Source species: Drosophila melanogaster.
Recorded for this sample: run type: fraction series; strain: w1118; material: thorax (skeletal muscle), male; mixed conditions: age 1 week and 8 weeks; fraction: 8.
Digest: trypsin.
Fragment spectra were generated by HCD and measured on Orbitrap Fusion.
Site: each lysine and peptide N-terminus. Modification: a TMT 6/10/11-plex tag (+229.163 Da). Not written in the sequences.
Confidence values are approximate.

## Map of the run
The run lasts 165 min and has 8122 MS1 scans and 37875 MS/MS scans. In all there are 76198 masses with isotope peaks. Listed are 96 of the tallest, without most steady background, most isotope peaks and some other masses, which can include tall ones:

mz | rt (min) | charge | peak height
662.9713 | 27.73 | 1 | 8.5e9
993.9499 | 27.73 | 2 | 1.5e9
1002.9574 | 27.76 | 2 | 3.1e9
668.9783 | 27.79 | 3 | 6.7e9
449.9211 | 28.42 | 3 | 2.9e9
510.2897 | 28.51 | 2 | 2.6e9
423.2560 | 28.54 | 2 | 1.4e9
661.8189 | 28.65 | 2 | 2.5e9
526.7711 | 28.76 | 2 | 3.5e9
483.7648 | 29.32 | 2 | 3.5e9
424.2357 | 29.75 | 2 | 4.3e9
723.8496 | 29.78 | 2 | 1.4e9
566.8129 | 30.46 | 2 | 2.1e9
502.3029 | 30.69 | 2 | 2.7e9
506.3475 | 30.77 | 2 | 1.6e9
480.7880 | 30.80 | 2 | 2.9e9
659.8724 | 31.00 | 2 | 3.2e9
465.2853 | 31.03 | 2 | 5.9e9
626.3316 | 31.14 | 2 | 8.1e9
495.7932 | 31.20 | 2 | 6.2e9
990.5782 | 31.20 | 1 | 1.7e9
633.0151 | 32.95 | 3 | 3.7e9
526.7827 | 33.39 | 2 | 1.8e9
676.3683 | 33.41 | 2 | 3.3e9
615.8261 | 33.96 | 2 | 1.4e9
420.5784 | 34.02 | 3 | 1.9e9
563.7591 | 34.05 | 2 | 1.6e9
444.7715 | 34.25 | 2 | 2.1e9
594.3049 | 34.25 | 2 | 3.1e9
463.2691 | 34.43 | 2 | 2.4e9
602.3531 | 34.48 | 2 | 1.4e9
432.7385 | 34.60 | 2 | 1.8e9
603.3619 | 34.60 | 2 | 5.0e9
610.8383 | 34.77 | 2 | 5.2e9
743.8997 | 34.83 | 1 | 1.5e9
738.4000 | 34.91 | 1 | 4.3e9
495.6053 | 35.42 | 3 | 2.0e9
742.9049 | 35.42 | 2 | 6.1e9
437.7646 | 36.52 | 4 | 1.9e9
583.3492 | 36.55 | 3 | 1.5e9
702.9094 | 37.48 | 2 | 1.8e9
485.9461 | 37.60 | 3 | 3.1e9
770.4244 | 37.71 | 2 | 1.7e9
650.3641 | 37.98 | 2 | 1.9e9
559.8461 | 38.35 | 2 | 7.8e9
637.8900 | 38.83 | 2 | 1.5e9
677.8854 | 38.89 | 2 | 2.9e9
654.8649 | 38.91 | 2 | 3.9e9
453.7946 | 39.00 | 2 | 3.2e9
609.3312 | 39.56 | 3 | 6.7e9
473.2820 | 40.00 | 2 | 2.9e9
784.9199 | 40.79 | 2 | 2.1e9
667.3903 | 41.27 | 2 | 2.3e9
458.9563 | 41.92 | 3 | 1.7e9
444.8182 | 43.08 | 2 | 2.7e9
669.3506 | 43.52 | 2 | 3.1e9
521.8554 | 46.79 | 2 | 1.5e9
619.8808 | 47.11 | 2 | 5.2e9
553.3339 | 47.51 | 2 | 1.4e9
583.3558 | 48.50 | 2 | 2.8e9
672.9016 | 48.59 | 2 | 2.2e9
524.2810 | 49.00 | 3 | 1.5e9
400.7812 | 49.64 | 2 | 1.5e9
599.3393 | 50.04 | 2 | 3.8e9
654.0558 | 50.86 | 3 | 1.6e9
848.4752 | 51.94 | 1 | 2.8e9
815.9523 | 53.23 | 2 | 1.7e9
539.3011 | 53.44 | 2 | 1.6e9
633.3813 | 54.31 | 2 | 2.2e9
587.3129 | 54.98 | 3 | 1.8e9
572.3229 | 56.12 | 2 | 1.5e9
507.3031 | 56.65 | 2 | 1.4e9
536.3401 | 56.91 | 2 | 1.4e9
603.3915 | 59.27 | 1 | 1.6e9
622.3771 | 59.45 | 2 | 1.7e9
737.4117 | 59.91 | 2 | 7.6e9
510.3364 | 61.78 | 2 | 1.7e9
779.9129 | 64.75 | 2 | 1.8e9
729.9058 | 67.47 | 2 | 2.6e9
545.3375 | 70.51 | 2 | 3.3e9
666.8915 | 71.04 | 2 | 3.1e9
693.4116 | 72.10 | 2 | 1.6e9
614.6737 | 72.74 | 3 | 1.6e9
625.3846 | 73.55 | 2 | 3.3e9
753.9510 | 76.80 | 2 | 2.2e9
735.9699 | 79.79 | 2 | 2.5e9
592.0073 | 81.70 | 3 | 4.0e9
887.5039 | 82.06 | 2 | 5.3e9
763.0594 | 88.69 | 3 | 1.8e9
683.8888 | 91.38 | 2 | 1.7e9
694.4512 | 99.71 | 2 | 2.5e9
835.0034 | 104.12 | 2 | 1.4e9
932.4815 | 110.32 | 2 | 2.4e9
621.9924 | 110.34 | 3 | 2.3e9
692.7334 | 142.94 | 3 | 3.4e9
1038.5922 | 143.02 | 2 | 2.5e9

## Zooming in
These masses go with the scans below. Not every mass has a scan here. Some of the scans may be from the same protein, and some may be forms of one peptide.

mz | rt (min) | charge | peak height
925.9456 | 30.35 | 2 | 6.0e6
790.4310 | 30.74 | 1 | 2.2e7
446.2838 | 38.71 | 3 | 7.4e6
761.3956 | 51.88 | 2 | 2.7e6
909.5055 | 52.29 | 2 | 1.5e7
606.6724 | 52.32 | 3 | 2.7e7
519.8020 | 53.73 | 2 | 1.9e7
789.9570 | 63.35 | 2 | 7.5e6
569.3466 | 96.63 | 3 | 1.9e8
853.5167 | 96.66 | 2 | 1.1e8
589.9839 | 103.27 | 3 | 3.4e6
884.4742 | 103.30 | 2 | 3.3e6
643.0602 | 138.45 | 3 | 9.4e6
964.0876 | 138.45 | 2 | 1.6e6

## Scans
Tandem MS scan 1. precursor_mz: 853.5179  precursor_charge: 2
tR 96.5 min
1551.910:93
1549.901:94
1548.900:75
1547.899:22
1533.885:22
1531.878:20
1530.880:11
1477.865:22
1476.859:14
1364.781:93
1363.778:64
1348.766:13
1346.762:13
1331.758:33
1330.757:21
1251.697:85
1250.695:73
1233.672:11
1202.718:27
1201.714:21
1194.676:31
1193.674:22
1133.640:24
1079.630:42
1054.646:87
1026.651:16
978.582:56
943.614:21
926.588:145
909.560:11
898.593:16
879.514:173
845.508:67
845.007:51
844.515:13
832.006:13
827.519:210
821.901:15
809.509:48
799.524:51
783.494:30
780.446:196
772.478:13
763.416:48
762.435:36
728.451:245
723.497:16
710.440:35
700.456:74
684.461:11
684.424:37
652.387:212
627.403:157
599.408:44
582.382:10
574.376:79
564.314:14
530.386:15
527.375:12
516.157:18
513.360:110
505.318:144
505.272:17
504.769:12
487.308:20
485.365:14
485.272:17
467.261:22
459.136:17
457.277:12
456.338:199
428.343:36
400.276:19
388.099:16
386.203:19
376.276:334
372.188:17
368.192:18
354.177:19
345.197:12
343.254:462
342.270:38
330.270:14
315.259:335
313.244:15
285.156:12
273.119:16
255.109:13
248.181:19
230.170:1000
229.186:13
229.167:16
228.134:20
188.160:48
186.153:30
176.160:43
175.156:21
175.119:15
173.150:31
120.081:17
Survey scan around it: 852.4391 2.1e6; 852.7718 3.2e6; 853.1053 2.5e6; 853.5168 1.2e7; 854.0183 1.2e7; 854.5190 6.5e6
Potential peptides:
  ILGNTVVQFEK - confident
What each peak is: 120.081 = F immonium, 228.134 = int(VQ), 230.170 = intact tag, 255.109 = int(GNT-H2O), 273.119 = int(GNT), 285.156 = int(LGN), 315.259 = a1, 343.254 = b1, 372.188 = int(GNTV), 376.276 = y1, 386.203 = int(LGNT), 428.343 = a2, 456.338 = b2, 485.365 = a3, 487.308 = y2-H2O, 505.318 = y2, 513.360 = b3, 599.408 = a4, 627.403 = b4, 652.387 = y3, 700.456 = a5, 710.440 = b5-H2O, 728.451 = b5, 762.435 = y4-H2O, 763.416 = y4-NH3, 780.446 = y4, 799.524 = a6, 809.509 = b6-H2O, 827.519 = b6, 844.515 = precursor-H2O 2+, 845.007 = precursor-NH3 2+, 845.508 = precursor-NH3 2+ 13C, 879.514 = y5, 898.593 = a7, 909.560 = b7-NH3, 926.588 = b7, 978.582 = y6, 1026.651 = a8, 1054.646 = b8, 1079.630 = y7, 1193.674 = y8, 1194.676 = y8 13C, 1201.714 = b9, 1202.718 = b9 13C, 1233.672 = y9-NH3, 1250.695 = y9, 1251.697 = y9 13C, 1330.757 = b10, 1331.758 = b10 13C, 1346.762 = y10-NH3, 1363.778 = y10, 1364.781 = y10 13C

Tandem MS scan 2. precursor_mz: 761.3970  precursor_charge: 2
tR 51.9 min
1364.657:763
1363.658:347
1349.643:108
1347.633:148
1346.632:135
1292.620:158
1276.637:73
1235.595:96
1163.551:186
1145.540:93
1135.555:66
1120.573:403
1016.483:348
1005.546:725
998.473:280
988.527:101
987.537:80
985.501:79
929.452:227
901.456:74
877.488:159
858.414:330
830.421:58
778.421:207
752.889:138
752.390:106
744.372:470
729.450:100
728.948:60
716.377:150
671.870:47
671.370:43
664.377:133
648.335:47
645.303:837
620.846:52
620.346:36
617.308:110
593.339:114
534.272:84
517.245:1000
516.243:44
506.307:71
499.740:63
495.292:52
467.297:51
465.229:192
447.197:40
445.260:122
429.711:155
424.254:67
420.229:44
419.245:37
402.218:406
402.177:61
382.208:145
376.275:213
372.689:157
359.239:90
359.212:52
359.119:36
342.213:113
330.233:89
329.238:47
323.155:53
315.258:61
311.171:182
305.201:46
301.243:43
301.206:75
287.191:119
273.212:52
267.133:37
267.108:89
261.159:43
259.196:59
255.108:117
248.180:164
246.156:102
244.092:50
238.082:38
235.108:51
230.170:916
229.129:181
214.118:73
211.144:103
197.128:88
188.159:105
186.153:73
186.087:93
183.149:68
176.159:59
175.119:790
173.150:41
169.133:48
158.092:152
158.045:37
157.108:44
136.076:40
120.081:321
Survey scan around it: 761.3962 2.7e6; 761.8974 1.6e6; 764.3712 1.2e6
Potential peptides:
  GDDQVNASFLAR - confident
What each peak is: 120.081 = F immonium, 157.108 = y1-H2O, 158.092 = y1-NH3, 175.119 = y1, 186.087 = int(NA), 214.118 = int(VN), 229.129 = y2-NH3, 230.170 = intact tag, 235.108 = int(SF), 244.092 = int(DQ), 246.156 = y2, 259.196 = a1, 261.159 = int(FL), 287.191 = b1, 342.213 = y3-NH3, 359.119 = int(DDQ), 359.239 = y3, 402.218 = b2, 506.307 = y4, 517.245 = b3, 593.339 = y5, 617.308 = a4, 645.303 = b4, 664.377 = y6, 716.377 = a5, 744.372 = b5, 752.390 = precursor-H2O 2+, 752.889 = precursor-NH3 2+, 778.421 = y7, 830.421 = a6, 858.414 = b6, 877.488 = y8, 901.456 = a7, 929.452 = b7, 987.537 = y9-H2O, 988.527 = y9-NH3, 998.473 = b8-H2O, 1005.546 = y9, 1016.483 = b8, 1120.573 = y10, 1135.555 = a9, 1145.540 = b9-H2O, 1163.551 = b9, 1235.595 = y11, 1276.637 = b10

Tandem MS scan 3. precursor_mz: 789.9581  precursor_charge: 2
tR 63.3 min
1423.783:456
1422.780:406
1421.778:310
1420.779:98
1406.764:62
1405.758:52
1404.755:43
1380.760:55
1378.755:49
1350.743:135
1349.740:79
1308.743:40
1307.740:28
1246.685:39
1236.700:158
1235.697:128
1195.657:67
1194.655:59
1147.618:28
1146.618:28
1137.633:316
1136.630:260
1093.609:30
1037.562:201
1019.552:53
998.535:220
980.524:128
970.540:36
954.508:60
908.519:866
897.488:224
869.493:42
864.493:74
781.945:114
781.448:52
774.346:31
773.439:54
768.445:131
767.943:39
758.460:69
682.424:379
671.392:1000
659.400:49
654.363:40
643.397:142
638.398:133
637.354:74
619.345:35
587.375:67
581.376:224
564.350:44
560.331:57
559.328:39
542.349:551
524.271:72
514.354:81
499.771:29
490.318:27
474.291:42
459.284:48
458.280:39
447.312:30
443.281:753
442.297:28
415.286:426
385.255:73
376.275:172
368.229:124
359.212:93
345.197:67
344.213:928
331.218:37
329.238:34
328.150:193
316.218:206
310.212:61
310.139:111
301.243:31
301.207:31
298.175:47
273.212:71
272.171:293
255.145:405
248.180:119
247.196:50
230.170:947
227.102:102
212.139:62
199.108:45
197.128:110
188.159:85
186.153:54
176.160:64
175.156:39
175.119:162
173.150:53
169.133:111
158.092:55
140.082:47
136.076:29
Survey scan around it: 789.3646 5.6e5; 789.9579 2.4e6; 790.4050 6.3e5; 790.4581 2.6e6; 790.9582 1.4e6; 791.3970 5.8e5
Potential peptides:
  NVVEPETPVLPR - confident
What each peak is: 158.092 = y1-NH3, 169.133 = int(PV-CO), 175.119 = y1, 197.128 = int(PV), 199.108 = int(TP), 227.102 = int(EP), 230.170 = intact tag, 255.145 = y2-NH3, 272.171 = y2, 298.175 = int(TPV), 310.139 = int(PET-H2O), 310.212 = int(PVL), 316.218 = a1, 328.150 = int(PET), 344.213 = b1, 368.229 = y3-NH3, 385.255 = y3, 415.286 = a2, 443.281 = b2, 514.354 = a3, 524.271 = int(PETPV), 542.349 = b3, 564.350 = y5-NH3, 581.376 = y5, 637.354 = int(PETPVL), 643.397 = a4, 654.363 = b4-NH3, 671.392 = b4, 682.424 = y6, 768.445 = b5, 781.448 = precursor-NH3 2+, 869.493 = a6, 897.488 = b6, 908.519 = y8, 970.540 = a7, 980.524 = b7-H2O, 998.535 = b7, 1019.552 = y9-H2O, 1037.562 = y9, 1136.630 = y10, 1137.633 = y10 13C, 1194.655 = b9, 1195.657 = b9 13C, 1235.697 = y11, 1236.700 = y11 13C, 1307.740 = b10, 1308.743 = b10 13C

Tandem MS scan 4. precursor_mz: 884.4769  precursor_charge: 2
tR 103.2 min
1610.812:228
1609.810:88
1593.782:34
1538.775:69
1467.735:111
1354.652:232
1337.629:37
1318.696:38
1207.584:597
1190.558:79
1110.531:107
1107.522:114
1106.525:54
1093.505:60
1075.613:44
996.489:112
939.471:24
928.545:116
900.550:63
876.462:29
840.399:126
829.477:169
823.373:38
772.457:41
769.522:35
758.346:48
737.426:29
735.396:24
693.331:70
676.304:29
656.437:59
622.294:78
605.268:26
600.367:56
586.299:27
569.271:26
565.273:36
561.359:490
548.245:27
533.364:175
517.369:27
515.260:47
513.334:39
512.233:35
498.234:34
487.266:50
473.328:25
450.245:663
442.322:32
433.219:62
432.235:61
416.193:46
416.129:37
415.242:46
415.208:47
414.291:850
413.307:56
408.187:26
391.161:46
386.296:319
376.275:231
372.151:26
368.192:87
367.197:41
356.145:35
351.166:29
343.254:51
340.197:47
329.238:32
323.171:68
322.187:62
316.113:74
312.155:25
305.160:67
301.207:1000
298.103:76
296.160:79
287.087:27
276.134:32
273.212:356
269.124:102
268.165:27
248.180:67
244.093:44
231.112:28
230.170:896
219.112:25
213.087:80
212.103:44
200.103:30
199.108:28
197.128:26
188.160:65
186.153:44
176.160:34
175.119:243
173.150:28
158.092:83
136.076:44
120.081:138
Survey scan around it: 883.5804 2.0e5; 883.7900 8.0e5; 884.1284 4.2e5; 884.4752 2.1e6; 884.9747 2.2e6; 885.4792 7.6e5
Potential peptides:
  AIFPNGVFAGDQFR - confident
What each peak is: 120.081 = F immonium, 158.092 = y1-NH3, 175.119 = y1, 212.103 = int(PN), 219.112 = int(FA), 230.170 = intact tag, 244.093 = int(DQ), 269.124 = int(PNG), 273.212 = a1, 276.134 = int(QF), 301.207 = b1, 305.160 = y2-NH3, 322.187 = y2, 368.192 = int(PNGV), 372.151 = int(AGDQ), 386.296 = a2, 391.161 = int(DQF), 414.291 = b2, 416.193 = int(FPNG), 432.235 = y3-H2O, 433.219 = y3-NH3, 450.245 = y3, 515.260 = int(PNGVF), 533.364 = a3, 548.245 = y4-NH3, 561.359 = b3, 565.273 = y4, 586.299 = int(PNGVFA), 605.268 = y5-NH3, 622.294 = y5, 676.304 = y6-NH3, 693.331 = y6, 772.457 = b5, 823.373 = y7-NH3, 829.477 = b6, 840.399 = y7, 900.550 = a7, 928.545 = b7, 939.471 = y8, 996.489 = y9, 1075.613 = b8, 1093.505 = y10-NH3, 1110.531 = y10, 1190.558 = y11-NH3, 1207.584 = y11, 1318.696 = b11, 1337.629 = y12-NH3, 1354.652 = y12, 1467.735 = y13

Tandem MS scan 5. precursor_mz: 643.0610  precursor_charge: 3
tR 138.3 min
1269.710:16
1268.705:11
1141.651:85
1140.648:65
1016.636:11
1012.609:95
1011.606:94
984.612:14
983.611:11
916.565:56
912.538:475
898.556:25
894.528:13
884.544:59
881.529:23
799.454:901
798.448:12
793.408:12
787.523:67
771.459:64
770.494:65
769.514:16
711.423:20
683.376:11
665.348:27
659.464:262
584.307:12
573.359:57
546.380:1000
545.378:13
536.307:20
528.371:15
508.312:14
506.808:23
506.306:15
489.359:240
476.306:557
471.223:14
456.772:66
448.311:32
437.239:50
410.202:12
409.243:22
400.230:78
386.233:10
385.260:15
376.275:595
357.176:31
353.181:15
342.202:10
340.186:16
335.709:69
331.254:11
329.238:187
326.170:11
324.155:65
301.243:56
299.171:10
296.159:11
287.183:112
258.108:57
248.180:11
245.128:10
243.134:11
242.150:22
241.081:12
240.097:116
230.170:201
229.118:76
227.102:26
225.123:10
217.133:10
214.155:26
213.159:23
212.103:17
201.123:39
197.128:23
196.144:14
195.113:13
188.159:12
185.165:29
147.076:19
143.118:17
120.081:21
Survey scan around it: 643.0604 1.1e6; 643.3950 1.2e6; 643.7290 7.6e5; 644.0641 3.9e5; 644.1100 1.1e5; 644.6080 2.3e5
Potential peptides:
  VFPPELVEQLGIK - confident
What each peak is: 120.081 = F immonium, 185.165 = int(LV-CO), 195.113 = int(PP), 201.123 = int(VE-CO), 213.159 = int(LV), 214.155 = int(QL-CO), 217.133 = int(FP-CO), 225.123 = int(EL-H2O), 227.102 = int(PE), 229.118 = int(VE), 230.170 = intact tag, 240.097 = int(EQ-H2O), 242.150 = int(QL), 243.134 = int(EL), 245.128 = int(FP), 258.108 = int(EQ), 299.171 = int(QLG), 301.243 = a1, 324.155 = int(PPE), 329.238 = b1, 340.186 = int(PEL), 342.202 = int(ELV), 357.176 = int(VEQ), 376.275 = y1, 437.239 = int(PPEL), 448.311 = a2, 471.223 = int(FPPE), 476.306 = b2, 489.359 = y2, 528.371 = y3-H2O, 536.307 = int(PPELV), 546.380 = y3, 573.359 = b3, 659.464 = y4, 665.348 = int(PPELVE), 770.494 = y5-NH3, 771.459 = a5, 787.523 = y5, 799.454 = b5, 884.544 = a6, 894.528 = b6-H2O, 898.556 = y6-H2O, 912.538 = b6, 916.565 = y6, 983.611 = a7, 984.612 = a7 13C, 1011.606 = b7, 1012.609 = b7 13C, 1140.648 = b8, 1141.651 = b8 13C, 1268.705 = b9, 1269.710 = b9 13C

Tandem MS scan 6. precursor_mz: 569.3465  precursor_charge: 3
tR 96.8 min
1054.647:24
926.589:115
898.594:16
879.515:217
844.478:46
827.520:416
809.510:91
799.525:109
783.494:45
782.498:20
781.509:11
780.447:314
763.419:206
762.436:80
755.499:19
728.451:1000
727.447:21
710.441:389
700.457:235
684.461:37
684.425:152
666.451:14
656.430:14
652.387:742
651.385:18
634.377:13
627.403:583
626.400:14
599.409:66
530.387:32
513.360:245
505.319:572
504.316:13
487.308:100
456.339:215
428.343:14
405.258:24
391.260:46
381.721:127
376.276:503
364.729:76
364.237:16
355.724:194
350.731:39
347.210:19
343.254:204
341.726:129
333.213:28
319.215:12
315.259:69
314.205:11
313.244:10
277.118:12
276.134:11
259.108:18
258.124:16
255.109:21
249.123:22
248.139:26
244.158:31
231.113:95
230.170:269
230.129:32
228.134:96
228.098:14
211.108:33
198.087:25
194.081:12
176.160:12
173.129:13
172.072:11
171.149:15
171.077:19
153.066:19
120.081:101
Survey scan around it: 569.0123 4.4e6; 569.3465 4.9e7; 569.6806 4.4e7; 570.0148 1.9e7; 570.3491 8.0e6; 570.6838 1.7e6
The same neutral mass as scan 1, in a different charge state and at about the same time. Recurring here: that scan's b6, b7, b8, y1, y2, y3, y4 and y5.
Potential peptides:
  ILGNTVVQFEK - confident
What each peak is: 120.081 = F immonium, 172.072 = int(GN), 228.134 = int(VQ), 230.170 = intact tag, 244.158 = y2-H2O 2+, 248.139 = int(QF-CO), 249.123 = int(FE-CO), 259.108 = int(FE-H2O), 276.134 = int(QF), 277.118 = int(FE), 315.259 = a1, 343.254 = b1, 376.276 = y1, 381.721 = y4-H2O 2+, 428.343 = a2, 456.339 = b2, 487.308 = y2-H2O, 505.319 = y2, 513.360 = b3, 599.409 = a4, 627.403 = b4, 634.377 = y3-H2O, 652.387 = y3, 700.457 = a5, 710.441 = b5-H2O, 728.451 = b5, 762.436 = y4-H2O, 763.419 = y4-NH3, 780.447 = y4, 799.525 = a6, 809.510 = b6-H2O, 827.520 = b6, 879.515 = y5, 898.594 = a7, 926.589 = b7, 1054.647 = b8

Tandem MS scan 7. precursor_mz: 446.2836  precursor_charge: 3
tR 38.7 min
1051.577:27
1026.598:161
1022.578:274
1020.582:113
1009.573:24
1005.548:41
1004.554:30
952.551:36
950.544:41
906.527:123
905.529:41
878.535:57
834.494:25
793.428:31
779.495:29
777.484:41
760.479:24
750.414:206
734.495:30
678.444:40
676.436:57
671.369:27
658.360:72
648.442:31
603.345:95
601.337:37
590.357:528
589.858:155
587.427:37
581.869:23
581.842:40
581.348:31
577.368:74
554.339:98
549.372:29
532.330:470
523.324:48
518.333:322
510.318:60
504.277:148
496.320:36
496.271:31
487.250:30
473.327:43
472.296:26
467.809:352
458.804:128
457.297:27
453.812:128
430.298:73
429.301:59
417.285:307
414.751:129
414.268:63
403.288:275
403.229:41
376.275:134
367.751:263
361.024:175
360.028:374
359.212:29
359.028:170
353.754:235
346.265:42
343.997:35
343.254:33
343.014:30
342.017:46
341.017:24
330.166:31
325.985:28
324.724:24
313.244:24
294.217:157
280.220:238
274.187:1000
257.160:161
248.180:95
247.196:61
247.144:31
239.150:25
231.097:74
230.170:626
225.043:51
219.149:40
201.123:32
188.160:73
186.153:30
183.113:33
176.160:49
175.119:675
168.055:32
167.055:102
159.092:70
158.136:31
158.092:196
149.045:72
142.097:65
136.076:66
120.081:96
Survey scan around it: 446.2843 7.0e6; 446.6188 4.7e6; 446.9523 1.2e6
Potential peptides:
  KFVTEVR - confident
What each peak is: 120.081 = F immonium, 158.092 = y1-NH3, 175.119 = y1, 230.170 = intact tag, 257.160 = y2-NH3, 274.187 = y2, 294.217 = b1 2+, 330.166 = int(VTE), 367.751 = b2 2+, 403.229 = y3, 417.285 = b3 2+, 458.804 = b4-H2O 2+, 467.809 = b4 2+, 487.250 = y4-NH3, 504.277 = y4, 523.324 = b5-H2O 2+, 532.330 = b5 2+, 581.869 = b6 2+, 587.427 = b1, 603.345 = y5, 734.495 = b2, 750.414 = y6

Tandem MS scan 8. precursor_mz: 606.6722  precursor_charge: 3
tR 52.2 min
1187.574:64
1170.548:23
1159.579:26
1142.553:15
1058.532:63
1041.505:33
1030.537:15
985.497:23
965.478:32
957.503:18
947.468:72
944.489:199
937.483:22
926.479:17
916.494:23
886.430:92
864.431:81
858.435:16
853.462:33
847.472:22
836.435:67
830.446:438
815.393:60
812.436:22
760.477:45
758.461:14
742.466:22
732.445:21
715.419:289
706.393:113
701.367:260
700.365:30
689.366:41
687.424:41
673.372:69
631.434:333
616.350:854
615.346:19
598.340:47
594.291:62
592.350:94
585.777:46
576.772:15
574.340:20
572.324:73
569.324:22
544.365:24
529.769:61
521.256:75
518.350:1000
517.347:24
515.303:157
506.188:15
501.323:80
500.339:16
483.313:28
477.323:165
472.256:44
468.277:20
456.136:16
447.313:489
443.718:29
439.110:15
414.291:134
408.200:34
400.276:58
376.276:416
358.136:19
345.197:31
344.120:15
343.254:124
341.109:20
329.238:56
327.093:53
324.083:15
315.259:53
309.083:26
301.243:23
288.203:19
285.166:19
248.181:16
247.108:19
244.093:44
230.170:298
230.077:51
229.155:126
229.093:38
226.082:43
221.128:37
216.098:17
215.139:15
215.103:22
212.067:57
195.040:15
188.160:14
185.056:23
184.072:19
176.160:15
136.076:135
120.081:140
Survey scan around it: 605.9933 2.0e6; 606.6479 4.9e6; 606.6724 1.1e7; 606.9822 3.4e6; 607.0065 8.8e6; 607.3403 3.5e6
Potential peptides:
  IASDVDNNEIAAK - confident
What each peak is: 215.103 = int(DV), 216.098 = int(NE-CO), 226.082 = int(NE-H2O), 229.093 = int(NN), 230.077 = int(DN), 230.170 = intact tag, 244.093 = int(NE), 315.259 = a1, 343.254 = b1, 344.120 = int(DNN), 358.136 = int(NNE), 376.276 = y1, 414.291 = b2, 447.313 = y2, 483.313 = b3-H2O, 500.339 = y3-H2O, 501.323 = b3, 518.350 = y3, 598.340 = b4-H2O, 616.350 = b4, 631.434 = y4, 687.424 = a5, 715.419 = b5, 742.466 = y5-H2O, 760.477 = y5, 812.436 = b6-H2O, 830.446 = b6, 916.494 = a7, 926.479 = b7-H2O, 944.489 = b7, 1030.537 = a8, 1041.505 = b8-NH3, 1058.532 = b8, 1159.579 = a9, 1170.548 = b9-NH3, 1187.574 = b9

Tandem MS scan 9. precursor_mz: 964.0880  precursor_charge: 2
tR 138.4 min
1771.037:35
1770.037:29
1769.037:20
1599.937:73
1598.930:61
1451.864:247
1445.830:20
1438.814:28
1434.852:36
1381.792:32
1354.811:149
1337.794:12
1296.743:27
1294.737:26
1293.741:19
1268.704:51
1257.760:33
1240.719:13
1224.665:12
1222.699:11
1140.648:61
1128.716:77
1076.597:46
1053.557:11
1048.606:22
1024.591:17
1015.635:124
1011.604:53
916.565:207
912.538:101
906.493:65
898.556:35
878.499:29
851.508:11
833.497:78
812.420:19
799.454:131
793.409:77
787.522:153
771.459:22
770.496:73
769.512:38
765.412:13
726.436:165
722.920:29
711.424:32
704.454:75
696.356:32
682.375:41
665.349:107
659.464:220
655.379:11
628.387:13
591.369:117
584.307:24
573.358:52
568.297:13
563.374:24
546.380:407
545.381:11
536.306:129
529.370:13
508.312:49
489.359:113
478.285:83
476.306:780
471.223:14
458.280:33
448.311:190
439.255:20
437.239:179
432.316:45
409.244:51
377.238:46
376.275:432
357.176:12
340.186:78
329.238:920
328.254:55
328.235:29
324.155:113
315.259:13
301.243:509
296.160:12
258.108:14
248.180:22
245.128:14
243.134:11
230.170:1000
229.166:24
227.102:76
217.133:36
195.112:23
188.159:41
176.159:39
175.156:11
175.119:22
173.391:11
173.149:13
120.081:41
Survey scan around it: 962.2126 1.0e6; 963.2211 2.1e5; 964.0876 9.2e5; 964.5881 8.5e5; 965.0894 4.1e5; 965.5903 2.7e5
Same neutral mass as scan 5, at another charge and at about the same time. Recurring here: scan 5's b8, b9, y1, y2, y3, y4, y5 and y6.
Potential peptides:
  VFPPELVEQLGIK - confident
What each peak is: 120.081 = F immonium, 195.112 = int(PP), 217.133 = int(FP-CO), 227.102 = int(PE), 230.170 = intact tag, 243.134 = int(EL), 245.128 = int(FP), 258.108 = int(EQ), 301.243 = a1, 324.155 = int(PPE), 329.238 = b1, 340.186 = int(PEL), 357.176 = int(VEQ), 376.275 = y1, 437.239 = int(PPEL), 439.255 = int(PELV), 448.311 = a2, 471.223 = int(FPPE), 476.306 = b2, 489.359 = y2, 536.306 = int(PPELV), 546.380 = y3, 568.297 = int(PELVE), 573.358 = b3, 659.464 = y4, 665.349 = int(PPELVE), 696.356 = int(PELVEQ), 726.436 = y11 2+, 770.496 = y5-NH3, 771.459 = a5, 787.522 = y5, 799.454 = b5, 898.556 = y6-H2O, 912.538 = b6, 916.565 = y6, 1011.604 = b7, 1015.635 = y7, 1128.716 = y8, 1140.648 = b8, 1240.719 = a9, 1257.760 = y9, 1268.704 = b9, 1337.794 = y10-NH3, 1354.811 = y10, 1381.792 = b10, 1438.814 = b11, 1451.864 = y11, 1598.930 = y12, 1599.937 = y12 13C

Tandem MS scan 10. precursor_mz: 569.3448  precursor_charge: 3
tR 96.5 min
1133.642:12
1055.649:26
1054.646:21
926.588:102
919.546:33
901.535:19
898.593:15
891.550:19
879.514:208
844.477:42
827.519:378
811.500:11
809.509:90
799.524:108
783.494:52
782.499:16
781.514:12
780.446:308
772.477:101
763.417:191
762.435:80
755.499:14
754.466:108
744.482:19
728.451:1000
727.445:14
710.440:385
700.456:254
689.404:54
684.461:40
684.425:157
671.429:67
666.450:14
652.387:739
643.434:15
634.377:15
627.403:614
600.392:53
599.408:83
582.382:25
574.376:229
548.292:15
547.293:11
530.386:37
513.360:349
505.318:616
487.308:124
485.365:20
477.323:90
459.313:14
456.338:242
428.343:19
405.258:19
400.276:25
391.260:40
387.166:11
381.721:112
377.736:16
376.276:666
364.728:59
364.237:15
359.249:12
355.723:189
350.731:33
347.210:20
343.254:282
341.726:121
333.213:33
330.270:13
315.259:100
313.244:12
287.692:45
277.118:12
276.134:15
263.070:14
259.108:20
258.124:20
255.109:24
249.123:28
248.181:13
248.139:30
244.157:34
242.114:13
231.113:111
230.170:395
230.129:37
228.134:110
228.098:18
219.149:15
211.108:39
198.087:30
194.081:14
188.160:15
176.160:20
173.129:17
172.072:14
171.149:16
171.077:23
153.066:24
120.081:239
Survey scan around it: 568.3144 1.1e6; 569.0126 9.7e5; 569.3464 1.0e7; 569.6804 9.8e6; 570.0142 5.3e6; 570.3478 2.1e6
The same precursor as scan 6 and at about the same time. Shared peaks include scan 6's b6, b7, b8, y1, y2, y3, y4 and y5.
Potential peptides:
  ILGNTVVQFEK - confident
What each peak is: 120.081 = F immonium, 172.072 = int(GN), 228.134 = int(VQ), 230.170 = intact tag, 244.157 = y2-H2O 2+, 248.139 = int(QF-CO), 249.123 = int(FE-CO), 259.108 = int(FE-H2O), 276.134 = int(QF), 277.118 = int(FE), 315.259 = a1, 343.254 = b1, 359.249 = y1-NH3, 376.276 = y1, 381.721 = y4-H2O 2+, 428.343 = a2, 456.338 = b2, 485.365 = a3, 487.308 = y2-H2O, 505.318 = y2, 513.360 = b3, 599.408 = a4, 627.403 = b4, 634.377 = y3-H2O, 652.387 = y3, 700.456 = a5, 710.440 = b5-H2O, 728.451 = b5, 762.435 = y4-H2O, 763.417 = y4-NH3, 780.446 = y4, 799.524 = a6, 809.509 = b6-H2O, 827.519 = b6, 879.514 = y5, 898.593 = a7, 926.588 = b7, 1054.646 = b8, 1055.649 = b8 13C
Looks chimeric with: LGISATFVDPTK (3+, m/z 569.67): 400.276 = b2, 477.323 = y2, 574.376 = y3, 600.392 = b4, 671.429 = b5, 689.404 = y4, 772.477 = b6, 919.546 = b7, 1133.642 = b9

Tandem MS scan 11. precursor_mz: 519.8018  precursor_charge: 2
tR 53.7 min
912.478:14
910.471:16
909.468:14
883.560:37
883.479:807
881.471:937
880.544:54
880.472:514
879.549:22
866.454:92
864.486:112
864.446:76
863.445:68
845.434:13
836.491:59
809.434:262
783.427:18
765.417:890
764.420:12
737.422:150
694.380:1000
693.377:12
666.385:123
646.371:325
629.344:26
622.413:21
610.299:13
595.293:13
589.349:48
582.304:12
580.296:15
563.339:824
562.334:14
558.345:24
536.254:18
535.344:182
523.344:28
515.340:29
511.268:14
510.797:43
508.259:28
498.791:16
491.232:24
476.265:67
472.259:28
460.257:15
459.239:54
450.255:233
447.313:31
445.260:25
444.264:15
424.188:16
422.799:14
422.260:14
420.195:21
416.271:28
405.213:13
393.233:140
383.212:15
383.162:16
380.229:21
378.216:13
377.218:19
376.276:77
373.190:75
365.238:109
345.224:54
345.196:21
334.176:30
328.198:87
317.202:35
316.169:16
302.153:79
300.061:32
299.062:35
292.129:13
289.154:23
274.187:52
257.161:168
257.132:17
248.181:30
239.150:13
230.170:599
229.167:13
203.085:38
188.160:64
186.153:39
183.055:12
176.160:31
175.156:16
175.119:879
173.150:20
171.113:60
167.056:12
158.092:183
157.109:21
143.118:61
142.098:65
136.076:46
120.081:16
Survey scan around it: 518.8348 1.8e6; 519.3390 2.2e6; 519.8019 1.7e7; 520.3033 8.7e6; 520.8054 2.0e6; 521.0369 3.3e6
Potential peptides:
  YGLMAVR - confident
What each peak is: 136.076 = Y immonium, 143.118 = int(GL-CO), 157.109 = y1-H2O, 158.092 = y1-NH3, 171.113 = int(GL), 175.119 = y1, 203.085 = int(MA), 230.170 = intact tag, 257.161 = y2-NH3, 274.187 = y2, 302.153 = int(GLM), 316.169 = int(LMA), 328.198 = y3-NH3, 345.224 = y3, 365.238 = a1, 373.190 = int(GLMA), 393.233 = b1, 422.260 = a2, 450.255 = b2, 459.239 = y4-NH3, 476.265 = y4, 510.797 = precursor-H2O 2+, 535.344 = a3, 563.339 = b3, 589.349 = y5, 629.344 = y6-NH3, 646.371 = y6, 666.385 = a4, 694.380 = b4, 737.422 = a5, 765.417 = b5, 836.491 = a6, 864.486 = b6

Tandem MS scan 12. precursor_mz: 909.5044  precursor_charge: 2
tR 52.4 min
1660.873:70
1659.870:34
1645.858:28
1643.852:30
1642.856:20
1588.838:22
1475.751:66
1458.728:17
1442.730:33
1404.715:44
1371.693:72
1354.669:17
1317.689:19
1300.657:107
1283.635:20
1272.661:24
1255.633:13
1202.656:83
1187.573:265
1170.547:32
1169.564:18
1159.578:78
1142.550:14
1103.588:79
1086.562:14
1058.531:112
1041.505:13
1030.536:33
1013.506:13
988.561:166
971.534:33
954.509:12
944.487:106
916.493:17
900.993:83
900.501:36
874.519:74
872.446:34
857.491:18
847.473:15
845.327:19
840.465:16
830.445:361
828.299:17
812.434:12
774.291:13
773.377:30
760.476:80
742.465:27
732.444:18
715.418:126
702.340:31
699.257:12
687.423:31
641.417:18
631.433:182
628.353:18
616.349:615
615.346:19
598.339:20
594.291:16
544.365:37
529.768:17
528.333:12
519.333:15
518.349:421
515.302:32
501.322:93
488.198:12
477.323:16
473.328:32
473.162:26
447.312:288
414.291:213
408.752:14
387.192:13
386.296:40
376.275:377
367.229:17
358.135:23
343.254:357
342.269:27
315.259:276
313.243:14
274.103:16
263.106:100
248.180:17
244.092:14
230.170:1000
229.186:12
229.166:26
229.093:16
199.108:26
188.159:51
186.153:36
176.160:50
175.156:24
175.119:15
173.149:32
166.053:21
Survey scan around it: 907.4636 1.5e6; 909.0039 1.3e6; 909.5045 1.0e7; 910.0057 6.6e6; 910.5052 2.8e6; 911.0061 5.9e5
The same neutral mass as scan 8, in a different charge state and at about the same time. The peaks in common include scan 8's b7, b8, b9, y1, y2, y3, y4 and y5.
Potential peptides:
  IASDVDNNEIAAK - confident
What each peak is: 229.093 = int(NN), 230.170 = intact tag, 244.092 = int(NE), 274.103 = int(ASD), 315.259 = a1, 343.254 = b1, 358.135 = int(NNE), 376.275 = y1, 386.296 = a2, 414.291 = b2, 447.312 = y2, 473.162 = int(DNNE), 473.328 = a3, 501.322 = b3, 518.349 = y3, 598.339 = b4-H2O, 616.349 = b4, 631.433 = y4, 687.423 = a5, 715.418 = b5, 742.465 = y5-H2O, 760.476 = y5, 812.434 = b6-H2O, 830.445 = b6, 857.491 = y6-NH3, 874.519 = y6, 900.501 = precursor-H2O 2+, 900.993 = precursor-NH3 2+, 916.493 = a7, 944.487 = b7, 971.534 = y7-NH3, 988.561 = y7, 1030.536 = a8, 1041.505 = b8-NH3, 1058.531 = b8, 1086.562 = y8-NH3, 1103.588 = y8, 1159.578 = a9, 1169.564 = b9-H2O, 1170.547 = b9-NH3, 1187.573 = b9, 1202.656 = y9, 1272.661 = a10, 1283.635 = b10-NH3, 1300.657 = b10, 1317.689 = y10, 1354.669 = b11-NH3, 1371.693 = b11, 1404.715 = y11, 1442.730 = b12, 1458.728 = y12-NH3, 1475.751 = y12

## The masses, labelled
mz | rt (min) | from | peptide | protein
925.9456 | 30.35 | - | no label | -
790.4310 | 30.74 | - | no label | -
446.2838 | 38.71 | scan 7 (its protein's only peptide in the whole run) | KFVTEVR | Vha100-2 (rests on one peptide)
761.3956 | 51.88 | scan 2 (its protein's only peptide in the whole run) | GDDQVNASFLAR | ENGase (rests on one peptide)
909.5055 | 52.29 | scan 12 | IASDVDNNEIAAK | Nsf2
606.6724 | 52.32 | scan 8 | IASDVDNNEIAAK | Nsf2
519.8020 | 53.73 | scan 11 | YGLMAVR | CCT8
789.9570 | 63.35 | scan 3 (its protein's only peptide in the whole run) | NVVEPETPVLPR | Yqy (rests on one peptide)
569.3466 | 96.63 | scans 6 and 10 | ILGNTVVQFEK | Nsf2 (or a close relative)
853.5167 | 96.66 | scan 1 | ILGNTVVQFEK | Nsf2 (or a close relative)
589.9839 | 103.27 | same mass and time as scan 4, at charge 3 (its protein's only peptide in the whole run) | AIFPNGVFAGDQFR | Cbl (rests on one peptide)
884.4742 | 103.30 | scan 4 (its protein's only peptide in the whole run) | AIFPNGVFAGDQFR | Cbl (rests on one peptide)
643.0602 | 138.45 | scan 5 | VFPPELVEQLGIK | Nsf2
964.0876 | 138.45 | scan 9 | VFPPELVEQLGIK | Nsf2

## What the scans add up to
- Scans 1, 5, 6, 8, 9, 10 and 12: 3 peptides of Vesicle-fusing ATPase 2 (Nsf2, P54351). These scans cover residues 182-192, 244-256 and 425-437 of its 752 residues. 1 of the peptides could also come from a close relative.